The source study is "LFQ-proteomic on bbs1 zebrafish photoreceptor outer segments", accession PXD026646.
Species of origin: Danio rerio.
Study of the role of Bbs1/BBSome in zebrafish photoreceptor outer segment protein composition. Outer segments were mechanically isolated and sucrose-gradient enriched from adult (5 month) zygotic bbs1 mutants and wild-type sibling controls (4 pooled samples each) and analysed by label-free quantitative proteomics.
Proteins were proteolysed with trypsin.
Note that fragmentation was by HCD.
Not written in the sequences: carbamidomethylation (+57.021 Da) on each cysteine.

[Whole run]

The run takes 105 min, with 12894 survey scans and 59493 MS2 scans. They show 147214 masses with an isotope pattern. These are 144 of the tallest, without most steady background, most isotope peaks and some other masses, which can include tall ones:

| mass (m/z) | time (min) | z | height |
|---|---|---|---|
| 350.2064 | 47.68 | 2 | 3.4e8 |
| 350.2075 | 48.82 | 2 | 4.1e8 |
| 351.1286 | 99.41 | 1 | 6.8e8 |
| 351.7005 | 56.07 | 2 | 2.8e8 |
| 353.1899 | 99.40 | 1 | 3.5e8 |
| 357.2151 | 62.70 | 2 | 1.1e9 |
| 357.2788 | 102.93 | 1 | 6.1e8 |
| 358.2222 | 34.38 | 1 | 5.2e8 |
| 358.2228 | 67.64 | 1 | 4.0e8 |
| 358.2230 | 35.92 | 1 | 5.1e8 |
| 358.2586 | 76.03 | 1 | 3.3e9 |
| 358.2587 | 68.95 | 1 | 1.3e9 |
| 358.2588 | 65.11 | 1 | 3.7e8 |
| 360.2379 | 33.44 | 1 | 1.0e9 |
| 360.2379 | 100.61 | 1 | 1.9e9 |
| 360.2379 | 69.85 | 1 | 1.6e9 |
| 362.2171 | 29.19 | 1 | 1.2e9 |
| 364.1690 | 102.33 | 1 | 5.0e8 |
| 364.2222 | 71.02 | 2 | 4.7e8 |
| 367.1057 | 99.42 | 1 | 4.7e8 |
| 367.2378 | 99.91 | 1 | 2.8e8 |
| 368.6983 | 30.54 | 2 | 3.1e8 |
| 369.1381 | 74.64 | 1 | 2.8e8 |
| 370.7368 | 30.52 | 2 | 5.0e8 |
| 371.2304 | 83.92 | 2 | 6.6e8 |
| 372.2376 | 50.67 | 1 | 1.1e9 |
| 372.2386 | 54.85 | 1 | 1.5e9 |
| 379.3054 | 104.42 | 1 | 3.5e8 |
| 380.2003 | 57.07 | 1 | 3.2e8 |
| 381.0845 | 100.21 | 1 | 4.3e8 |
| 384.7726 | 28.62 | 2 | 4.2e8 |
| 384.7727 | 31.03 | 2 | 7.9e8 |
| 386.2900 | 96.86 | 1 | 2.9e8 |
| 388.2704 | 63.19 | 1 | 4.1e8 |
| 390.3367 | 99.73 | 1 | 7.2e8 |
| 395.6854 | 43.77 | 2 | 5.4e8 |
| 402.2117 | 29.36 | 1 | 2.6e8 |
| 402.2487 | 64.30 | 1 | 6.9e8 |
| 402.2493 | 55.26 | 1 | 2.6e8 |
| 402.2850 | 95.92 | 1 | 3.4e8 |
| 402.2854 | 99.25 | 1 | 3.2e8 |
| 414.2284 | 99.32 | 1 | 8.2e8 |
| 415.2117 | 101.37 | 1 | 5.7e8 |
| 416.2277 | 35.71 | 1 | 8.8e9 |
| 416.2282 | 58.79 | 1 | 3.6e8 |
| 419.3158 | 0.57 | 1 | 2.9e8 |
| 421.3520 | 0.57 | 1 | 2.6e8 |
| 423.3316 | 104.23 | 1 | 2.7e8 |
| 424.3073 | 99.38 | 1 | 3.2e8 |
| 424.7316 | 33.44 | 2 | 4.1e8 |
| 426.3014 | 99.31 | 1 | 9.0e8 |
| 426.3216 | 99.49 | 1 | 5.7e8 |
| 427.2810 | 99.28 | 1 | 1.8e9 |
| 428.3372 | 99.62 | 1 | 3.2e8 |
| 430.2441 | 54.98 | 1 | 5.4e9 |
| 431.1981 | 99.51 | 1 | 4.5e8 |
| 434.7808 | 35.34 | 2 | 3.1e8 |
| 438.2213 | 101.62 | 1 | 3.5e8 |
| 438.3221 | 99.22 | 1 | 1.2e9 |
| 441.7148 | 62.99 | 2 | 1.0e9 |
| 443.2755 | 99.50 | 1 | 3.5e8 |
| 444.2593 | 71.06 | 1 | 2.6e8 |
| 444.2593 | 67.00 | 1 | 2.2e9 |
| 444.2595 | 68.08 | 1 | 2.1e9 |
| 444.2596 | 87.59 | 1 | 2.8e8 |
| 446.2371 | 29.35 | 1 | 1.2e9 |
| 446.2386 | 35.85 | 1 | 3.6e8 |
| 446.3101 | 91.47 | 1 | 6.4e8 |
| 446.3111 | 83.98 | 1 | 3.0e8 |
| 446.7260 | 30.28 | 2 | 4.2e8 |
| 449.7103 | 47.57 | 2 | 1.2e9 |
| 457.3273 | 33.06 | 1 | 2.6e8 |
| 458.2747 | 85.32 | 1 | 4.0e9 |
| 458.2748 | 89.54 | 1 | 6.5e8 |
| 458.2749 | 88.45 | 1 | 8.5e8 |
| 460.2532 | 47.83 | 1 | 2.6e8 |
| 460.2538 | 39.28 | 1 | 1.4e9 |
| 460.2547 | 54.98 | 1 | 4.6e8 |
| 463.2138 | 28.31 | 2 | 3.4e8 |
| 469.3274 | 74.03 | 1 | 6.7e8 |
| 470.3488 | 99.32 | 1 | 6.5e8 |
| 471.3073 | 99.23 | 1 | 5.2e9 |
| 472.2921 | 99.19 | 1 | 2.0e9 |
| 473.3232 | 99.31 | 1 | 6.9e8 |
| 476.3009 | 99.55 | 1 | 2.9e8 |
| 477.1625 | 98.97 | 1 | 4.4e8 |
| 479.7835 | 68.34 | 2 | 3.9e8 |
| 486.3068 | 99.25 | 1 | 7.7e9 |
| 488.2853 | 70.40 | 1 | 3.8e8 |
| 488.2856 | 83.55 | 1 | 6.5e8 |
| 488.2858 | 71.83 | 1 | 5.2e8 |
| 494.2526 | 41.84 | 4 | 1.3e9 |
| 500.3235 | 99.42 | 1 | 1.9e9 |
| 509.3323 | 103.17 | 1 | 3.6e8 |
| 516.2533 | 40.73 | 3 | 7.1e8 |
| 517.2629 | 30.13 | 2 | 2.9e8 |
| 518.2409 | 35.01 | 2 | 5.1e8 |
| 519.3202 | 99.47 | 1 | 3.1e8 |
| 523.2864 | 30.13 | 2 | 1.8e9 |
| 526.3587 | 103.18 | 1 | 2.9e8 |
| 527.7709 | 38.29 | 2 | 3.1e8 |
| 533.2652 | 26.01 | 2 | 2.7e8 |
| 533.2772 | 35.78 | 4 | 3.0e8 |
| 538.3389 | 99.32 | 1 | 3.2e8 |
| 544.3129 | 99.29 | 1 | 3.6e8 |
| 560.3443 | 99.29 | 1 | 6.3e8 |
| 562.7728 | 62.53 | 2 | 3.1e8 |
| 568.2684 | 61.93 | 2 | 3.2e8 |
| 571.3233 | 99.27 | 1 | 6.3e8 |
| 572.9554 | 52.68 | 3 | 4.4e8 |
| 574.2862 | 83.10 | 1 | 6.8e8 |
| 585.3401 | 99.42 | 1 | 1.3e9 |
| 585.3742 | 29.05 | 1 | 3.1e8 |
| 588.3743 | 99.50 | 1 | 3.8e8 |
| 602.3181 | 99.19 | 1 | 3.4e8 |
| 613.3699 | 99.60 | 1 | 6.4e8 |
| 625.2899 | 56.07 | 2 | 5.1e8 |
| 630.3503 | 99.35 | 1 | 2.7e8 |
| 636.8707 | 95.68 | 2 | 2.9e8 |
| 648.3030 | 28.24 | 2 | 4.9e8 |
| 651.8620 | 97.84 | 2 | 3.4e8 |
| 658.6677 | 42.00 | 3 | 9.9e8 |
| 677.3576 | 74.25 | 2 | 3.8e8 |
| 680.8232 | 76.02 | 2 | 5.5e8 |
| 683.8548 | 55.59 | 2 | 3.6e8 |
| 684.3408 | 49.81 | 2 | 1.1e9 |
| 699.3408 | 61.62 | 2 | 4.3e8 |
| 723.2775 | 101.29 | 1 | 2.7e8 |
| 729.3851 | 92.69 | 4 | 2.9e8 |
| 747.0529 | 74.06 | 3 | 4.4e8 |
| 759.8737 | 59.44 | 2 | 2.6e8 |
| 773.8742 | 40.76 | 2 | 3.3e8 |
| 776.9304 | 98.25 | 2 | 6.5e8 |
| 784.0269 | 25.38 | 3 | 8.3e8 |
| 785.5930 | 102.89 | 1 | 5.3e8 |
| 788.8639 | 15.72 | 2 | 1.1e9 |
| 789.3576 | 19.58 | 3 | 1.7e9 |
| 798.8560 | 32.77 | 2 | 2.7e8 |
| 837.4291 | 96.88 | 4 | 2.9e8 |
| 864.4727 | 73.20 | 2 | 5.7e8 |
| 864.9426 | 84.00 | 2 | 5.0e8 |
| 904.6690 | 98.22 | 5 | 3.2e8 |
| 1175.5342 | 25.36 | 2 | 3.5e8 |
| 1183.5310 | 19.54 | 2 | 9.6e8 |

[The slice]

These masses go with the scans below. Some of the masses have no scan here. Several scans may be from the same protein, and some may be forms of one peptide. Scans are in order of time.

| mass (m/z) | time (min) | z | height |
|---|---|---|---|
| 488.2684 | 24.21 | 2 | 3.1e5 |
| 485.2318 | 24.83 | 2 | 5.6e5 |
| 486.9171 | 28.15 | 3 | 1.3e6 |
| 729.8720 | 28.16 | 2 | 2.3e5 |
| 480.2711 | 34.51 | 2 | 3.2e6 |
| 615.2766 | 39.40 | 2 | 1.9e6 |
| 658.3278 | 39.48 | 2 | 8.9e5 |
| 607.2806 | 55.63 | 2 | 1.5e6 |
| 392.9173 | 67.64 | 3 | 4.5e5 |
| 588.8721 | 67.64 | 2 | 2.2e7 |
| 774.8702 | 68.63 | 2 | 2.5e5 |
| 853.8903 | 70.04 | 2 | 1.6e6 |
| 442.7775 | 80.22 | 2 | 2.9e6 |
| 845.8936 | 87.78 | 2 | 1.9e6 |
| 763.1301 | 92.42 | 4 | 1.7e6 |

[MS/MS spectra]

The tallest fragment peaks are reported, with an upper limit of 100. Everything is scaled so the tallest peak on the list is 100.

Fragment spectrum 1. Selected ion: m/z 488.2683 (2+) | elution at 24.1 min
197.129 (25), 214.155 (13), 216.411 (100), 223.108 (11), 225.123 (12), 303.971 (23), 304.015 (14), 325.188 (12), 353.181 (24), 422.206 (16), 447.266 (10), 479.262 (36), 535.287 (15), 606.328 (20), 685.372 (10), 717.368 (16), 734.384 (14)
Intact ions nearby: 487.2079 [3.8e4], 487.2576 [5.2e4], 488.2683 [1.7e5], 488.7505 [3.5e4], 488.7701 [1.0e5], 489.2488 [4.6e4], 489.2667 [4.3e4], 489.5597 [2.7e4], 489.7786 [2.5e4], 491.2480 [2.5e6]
Best candidate: QLQAIM[Oxidation]QK (confidence 0.99)
Protein: Adenylate kinase isoenzyme 1 isoform X1 (ak1, A0AC58JIH8)
Fragment assignments:
422.206 y3
535.287 y4
606.328 y5
734.384 y6
717.368 y6-NH3
225.123 b2-NH3
353.181 b3-NH3
214.155 a2
479.262 prec-H2O^2+

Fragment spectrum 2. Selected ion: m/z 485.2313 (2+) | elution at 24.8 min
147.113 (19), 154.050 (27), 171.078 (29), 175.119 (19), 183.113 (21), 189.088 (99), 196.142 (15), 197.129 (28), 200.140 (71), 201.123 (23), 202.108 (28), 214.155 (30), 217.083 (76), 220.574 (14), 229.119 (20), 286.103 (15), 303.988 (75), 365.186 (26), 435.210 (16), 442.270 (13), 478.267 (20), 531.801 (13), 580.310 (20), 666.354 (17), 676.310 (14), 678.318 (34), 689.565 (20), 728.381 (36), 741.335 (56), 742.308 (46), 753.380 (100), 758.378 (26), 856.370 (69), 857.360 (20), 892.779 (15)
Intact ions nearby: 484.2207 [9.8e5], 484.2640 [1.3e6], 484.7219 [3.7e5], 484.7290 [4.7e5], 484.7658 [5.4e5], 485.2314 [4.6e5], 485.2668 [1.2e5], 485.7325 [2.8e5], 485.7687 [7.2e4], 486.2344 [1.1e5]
Best candidate: SESSTLSMK (confidence 0.85)
Protein: VAMP (vesicle-associated membrane protein)-associated protein B and C (vapb, Q6P2B0)
Fragment assignments:
147.113 y1
365.186 y3
478.267 y4
666.354 y6
753.380 y7
217.083 b2
286.103 b3-H2O
189.088 a2

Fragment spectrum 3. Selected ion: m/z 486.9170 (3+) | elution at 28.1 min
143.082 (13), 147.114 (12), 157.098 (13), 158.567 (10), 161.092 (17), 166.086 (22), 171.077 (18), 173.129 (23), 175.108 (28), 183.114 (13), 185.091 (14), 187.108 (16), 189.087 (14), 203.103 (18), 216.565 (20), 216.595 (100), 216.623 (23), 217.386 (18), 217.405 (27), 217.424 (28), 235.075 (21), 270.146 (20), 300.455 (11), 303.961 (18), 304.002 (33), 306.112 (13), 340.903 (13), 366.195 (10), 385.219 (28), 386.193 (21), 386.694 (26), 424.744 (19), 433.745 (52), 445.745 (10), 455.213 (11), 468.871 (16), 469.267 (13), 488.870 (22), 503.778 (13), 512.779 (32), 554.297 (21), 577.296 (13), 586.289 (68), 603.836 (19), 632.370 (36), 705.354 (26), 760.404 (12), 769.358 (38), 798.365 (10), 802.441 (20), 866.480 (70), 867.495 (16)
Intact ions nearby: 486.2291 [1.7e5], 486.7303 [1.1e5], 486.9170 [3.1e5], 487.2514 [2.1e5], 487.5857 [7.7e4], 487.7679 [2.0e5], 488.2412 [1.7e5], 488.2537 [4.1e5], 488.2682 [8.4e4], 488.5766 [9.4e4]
Best candidate: STVM[Oxidation]SAPHSSLAVR (confidence 0.99)
Protein: VAMP (vesicle-associated membrane protein)-associated protein B and C (vapb, Q6P2B0)
Fragment assignments:
632.370 y6
385.219 y7^2+
866.480 y8
433.745 y8^2+
469.267 y9^2+
512.779 y10^2+
586.289 y11^2+
189.087 b2
424.744 y8-H2O^2+
503.778 y10-H2O^2+
554.297 y11-CH4SO^2+
577.296 y11-H2O^2+
171.077 b2-H2O
270.146 b3-H2O
161.092 a2
306.112 int(M[Oxidation]SA)

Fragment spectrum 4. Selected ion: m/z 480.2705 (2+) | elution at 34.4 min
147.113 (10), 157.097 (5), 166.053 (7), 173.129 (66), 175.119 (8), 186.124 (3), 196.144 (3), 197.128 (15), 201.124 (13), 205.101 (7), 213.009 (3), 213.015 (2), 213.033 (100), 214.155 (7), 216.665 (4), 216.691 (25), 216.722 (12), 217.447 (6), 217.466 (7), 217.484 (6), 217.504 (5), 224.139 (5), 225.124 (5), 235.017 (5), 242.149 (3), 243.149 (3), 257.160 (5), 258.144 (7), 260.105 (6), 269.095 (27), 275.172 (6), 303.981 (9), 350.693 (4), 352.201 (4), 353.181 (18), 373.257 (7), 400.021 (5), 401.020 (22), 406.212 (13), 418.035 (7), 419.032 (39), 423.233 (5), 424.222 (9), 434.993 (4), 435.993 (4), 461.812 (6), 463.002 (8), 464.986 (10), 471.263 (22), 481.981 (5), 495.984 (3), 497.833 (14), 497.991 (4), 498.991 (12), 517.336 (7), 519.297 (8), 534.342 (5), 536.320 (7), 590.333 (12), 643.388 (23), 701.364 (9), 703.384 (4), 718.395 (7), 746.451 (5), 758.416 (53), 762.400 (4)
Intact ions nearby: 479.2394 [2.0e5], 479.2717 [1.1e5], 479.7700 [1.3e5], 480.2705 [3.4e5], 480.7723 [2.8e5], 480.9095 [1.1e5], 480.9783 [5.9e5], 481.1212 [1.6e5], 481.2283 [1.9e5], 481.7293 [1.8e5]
Relative to scan 1, this peptide measures about 16.00 Da lighter. Shifted by that mass: that scan's y3 to 406.212, y4 to 519.297, y5 to 590.333, y6 to 718.395.
Best candidate: QLQAIMQK (confidence 0.99)
Protein: Adenylate kinase isoenzyme 1 isoform X1 (ak1, A0AC58JIH8)
Fragment assignments:
147.113 y1
275.172 y2
406.212 y3
519.297 y4
590.333 y5
718.395 y6
242.149 b2
257.160 y2-H2O
258.144 y2-NH3
701.364 y6-NH3
224.139 b2-H2O
225.124 b2-NH3
352.201 b3-H2O
353.181 b3-NH3
423.233 b4-H2O
424.222 b4-NH3
536.320 b5-H2O
214.155 a2
471.263 prec-H2O^2+

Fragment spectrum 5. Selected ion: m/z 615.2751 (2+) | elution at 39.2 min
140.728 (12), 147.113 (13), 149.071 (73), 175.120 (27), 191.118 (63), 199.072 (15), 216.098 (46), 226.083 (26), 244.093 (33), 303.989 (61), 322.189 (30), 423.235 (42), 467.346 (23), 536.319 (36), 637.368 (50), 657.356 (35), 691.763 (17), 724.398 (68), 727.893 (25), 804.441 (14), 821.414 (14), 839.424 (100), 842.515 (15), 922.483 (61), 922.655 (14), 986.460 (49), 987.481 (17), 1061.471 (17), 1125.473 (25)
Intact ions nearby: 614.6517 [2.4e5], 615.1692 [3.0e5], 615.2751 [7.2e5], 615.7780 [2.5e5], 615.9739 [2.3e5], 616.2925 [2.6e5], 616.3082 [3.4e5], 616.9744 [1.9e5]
Best candidate: NEM[Oxidation]DSTLTFR (confidence 0.99)
Protein: Succinate dehydrogenase [ubiquinone] iron-sulfur subunit, mitochondrial (sdhb, A5PL98)
Fragment assignments:
175.120 y1
322.189 y2
423.235 y3
536.319 y4
637.368 y5
724.398 y6
839.424 y7
986.460 y8
244.093 b2
821.414 y7-H2O
226.083 b2-H2O
216.098 a2

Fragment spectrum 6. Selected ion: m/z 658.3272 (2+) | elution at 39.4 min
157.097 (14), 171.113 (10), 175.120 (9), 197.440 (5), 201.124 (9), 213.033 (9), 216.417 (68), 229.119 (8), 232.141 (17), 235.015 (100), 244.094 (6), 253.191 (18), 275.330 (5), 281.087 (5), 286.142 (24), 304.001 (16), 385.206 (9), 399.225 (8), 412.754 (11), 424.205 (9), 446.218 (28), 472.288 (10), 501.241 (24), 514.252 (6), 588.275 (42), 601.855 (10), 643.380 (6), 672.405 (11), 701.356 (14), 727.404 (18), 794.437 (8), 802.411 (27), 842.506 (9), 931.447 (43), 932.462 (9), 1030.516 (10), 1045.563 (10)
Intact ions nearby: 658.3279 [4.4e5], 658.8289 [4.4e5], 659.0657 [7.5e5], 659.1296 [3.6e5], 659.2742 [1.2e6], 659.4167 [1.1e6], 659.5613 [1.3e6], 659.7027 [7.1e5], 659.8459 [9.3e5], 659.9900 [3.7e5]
Best candidate: GVEVETISPGDGR (confidence 0.99)
Protein: peptidylprolyl isomerase (fkbp1b, Q6PBJ1)
Fragment assignments:
175.120 y1
232.141 y2
501.241 y5
588.275 y6
701.356 y7
802.411 y8
931.447 y9
1030.516 y10
157.097 b2
286.142 b3
385.206 b4
514.252 b5
399.225 int(TISP)

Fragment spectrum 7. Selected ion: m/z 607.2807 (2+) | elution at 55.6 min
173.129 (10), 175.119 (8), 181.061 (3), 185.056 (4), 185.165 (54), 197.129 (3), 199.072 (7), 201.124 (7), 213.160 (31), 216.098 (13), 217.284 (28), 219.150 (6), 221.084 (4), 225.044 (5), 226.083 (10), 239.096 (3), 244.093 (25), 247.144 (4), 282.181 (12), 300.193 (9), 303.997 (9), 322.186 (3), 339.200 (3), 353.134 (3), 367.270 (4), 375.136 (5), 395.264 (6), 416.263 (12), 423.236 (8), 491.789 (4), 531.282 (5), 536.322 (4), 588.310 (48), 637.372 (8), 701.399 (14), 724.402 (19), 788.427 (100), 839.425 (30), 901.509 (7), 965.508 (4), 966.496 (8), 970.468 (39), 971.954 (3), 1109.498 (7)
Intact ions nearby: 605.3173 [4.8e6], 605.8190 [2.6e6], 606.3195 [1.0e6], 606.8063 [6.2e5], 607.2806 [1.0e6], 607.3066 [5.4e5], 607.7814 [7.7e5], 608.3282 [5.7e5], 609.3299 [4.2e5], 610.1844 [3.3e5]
Compared with scan 5, the neutral mass is about 15.99 Da lighter. Shared peaks include scan 5's b2, y1, y2, y3, y4, y5, y6 and y7. Shifted by that mass: scan 5's y8 to 970.468.
Best candidate: NEMDSTLTFR (confidence 0.99)
Protein: Succinate dehydrogenase [ubiquinone] iron-sulfur subunit, mitochondrial (sdhb, A5PL98)
Fragment assignments:
175.119 y1
322.186 y2
423.236 y3
536.322 y4
637.372 y5
724.402 y6
839.425 y7
970.468 y8
244.093 b2
375.136 b3
226.083 b2-H2O
216.098 a2

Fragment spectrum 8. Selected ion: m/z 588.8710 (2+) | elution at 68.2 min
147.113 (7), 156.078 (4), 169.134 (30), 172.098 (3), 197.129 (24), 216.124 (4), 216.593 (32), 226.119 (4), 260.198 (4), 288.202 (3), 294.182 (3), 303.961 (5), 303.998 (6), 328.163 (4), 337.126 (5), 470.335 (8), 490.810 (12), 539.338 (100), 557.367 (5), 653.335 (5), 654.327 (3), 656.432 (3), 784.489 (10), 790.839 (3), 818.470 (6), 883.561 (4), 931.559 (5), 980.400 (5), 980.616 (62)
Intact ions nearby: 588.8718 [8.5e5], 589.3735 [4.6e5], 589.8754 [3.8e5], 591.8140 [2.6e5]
Best candidate: VPPVQVSPLIK (confidence 0.99)
Protein: ATP synthase F(0) complex subunit e, mitochondrial (atp5mea, A7YY99)
Fragment assignments:
147.113 y1
260.198 y2
470.335 y4
557.367 y5
656.432 y6
784.489 y7
883.561 y8
980.616 y9
490.810 y9^2+
539.338 y10^2+
197.129 b2
294.182 b3
169.134 a2

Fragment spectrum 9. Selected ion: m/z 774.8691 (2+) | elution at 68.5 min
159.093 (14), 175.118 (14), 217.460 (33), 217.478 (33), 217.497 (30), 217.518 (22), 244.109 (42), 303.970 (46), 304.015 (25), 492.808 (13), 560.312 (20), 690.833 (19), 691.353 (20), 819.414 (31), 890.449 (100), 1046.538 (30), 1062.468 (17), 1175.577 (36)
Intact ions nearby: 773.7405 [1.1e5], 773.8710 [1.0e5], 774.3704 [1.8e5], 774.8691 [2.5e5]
Best candidate: GWEEGVAQMSLGQR with an M+1 precursor (confidence 0.99)
Protein: peptidylprolyl isomerase (fkbp1b, Q6PBJ1)
Fragment assignments:
175.118 y1
560.312 y5
691.353 y6
819.414 y7
890.449 y8
1046.538 y10
1175.577 y11
244.109 b2
159.093 Imm-W

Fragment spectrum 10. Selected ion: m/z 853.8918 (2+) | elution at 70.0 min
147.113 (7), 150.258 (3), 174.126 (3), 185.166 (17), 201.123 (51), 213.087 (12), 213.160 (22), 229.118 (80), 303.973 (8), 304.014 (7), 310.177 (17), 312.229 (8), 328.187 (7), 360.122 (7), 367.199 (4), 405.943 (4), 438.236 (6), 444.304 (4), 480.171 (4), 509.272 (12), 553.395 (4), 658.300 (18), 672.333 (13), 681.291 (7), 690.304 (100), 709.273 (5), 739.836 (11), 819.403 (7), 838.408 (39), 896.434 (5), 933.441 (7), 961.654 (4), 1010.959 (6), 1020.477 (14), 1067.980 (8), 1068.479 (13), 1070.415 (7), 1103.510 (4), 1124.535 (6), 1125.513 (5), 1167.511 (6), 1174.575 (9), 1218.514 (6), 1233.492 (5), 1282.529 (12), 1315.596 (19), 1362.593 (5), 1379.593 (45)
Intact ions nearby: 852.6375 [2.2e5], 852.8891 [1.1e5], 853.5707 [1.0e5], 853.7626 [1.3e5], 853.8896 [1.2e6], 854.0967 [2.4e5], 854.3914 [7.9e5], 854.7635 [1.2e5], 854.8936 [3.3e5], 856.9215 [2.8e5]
Best candidate: DLVPDM[Oxidation]SNFYAQYK (confidence 0.99)
Protein: Succinate dehydrogenase [ubiquinone] iron-sulfur subunit, mitochondrial (sdhb, A5PL98)
Fragment assignments:
147.113 y1
310.177 y2
438.236 y3
509.272 y4
672.333 y5
819.403 y6
933.441 y7
1020.477 y8
1167.511 y9
1282.529 y10
1379.593 y11
690.304 y11^2+
739.836 y12^2+
229.118 b2
328.187 b3
1103.510 y9-CH4SO
1315.596 y11-CH4SO
658.300 y11-CH4SO^2+
681.291 y11-H2O^2+
201.123 a2
185.166 int(LV-CO)
213.087 int(PD)
213.160 int(LV)
360.122 int(PDM[Oxidation])

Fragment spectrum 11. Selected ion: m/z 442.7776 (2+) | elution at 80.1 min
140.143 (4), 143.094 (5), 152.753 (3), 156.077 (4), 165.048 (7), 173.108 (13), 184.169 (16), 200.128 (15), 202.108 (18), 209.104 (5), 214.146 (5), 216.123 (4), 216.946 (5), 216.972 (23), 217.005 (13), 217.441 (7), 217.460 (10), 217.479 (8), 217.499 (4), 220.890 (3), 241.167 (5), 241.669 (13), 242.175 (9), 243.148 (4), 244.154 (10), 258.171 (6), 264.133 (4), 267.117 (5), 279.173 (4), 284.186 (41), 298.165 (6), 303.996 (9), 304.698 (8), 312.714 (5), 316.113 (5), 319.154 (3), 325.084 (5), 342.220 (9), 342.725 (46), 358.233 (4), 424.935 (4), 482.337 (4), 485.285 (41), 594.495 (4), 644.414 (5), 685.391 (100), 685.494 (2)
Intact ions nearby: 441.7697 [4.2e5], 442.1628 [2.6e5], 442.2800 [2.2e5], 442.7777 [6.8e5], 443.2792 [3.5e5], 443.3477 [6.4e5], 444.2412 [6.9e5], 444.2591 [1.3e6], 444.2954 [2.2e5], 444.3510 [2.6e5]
Best candidate: unidentified

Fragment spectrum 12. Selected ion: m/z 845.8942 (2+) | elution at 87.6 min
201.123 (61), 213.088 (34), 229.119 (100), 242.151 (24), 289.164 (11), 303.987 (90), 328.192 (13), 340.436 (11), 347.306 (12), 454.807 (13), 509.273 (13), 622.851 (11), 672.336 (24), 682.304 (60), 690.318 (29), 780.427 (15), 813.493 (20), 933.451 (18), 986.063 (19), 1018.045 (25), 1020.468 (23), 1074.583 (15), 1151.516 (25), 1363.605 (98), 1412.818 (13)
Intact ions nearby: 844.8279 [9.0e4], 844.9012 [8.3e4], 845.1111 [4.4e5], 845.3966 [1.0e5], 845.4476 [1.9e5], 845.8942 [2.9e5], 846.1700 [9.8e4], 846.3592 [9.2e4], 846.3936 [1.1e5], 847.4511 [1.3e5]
Compared with scan 10, the neutral mass is about 16.00 Da lighter. Recurring here: that scan's b2, b3, y4, y5, y7 and y8. Moved by the same mass, divided by the ion's charge: scan 10's y9 to 1151.516, y11 to 1363.605, y11^2+ to 682.304.
Best candidate: DLVPDMSNFYAQYK (confidence 0.99)
Protein: Succinate dehydrogenase [ubiquinone] iron-sulfur subunit, mitochondrial (sdhb, A5PL98)
Fragment assignments:
509.273 y4
672.336 y5
933.451 y7
1020.468 y8
1151.516 y9
1363.605 y11
682.304 y11^2+
229.119 b2
328.192 b3
201.123 a2
213.088 int(PD)

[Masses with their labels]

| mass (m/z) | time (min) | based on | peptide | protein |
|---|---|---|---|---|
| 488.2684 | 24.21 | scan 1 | QLQAIM[Oxidation]QK | ak1 |
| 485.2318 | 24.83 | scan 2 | SESSTLSMK | vapb |
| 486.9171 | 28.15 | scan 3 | STVM[Oxidation]SAPHSSLAVR | vapb |
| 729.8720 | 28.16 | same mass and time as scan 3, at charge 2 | STVM[Oxidation]SAPHSSLAVR | vapb |
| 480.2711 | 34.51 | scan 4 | QLQAIMQK | ak1 |
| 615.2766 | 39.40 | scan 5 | NEM[Oxidation]DSTLTFR | sdhb |
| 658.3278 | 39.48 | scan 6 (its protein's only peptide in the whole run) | GVEVETISPGDGR | fkbp1b (rests on one peptide) |
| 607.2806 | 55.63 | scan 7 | NEMDSTLTFR | sdhb |
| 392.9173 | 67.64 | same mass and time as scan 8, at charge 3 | VPPVQVSPLIK | atp5mea |
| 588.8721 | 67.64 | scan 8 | VPPVQVSPLIK | atp5mea |
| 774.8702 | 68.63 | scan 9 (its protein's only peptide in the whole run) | GWEEGVAQMSLGQR with an M+1 precursor | fkbp1b (rests on one peptide) |
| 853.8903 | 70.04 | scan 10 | DLVPDM[Oxidation]SNFYAQYK | sdhb |
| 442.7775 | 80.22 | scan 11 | unknown | - |
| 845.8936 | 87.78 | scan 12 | DLVPDMSNFYAQYK | sdhb |
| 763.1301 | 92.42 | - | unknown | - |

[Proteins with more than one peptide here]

- Scans 2 and 3: 2 peptides of VAMP (vesicle-associated membrane protein)-associated protein B and C (vapb, Q6P2B0). These scans cover residues 146-154 and 201-214 of its 243 residues.
- Scans 5, 7, 10 and 12: 2 peptides of Succinate dehydrogenase [ubiquinone] iron-sulfur subunit, mitochondrial (sdhb, A5PL98). These scans cover residues 80-89 and 137-150 of its 280 residues.
- Scans 6 and 9: 2 peptides of peptidylprolyl isomerase (fkbp1b, Q6PBJ1). These scans cover residues 2-14 and 59-72 of its 108 residues.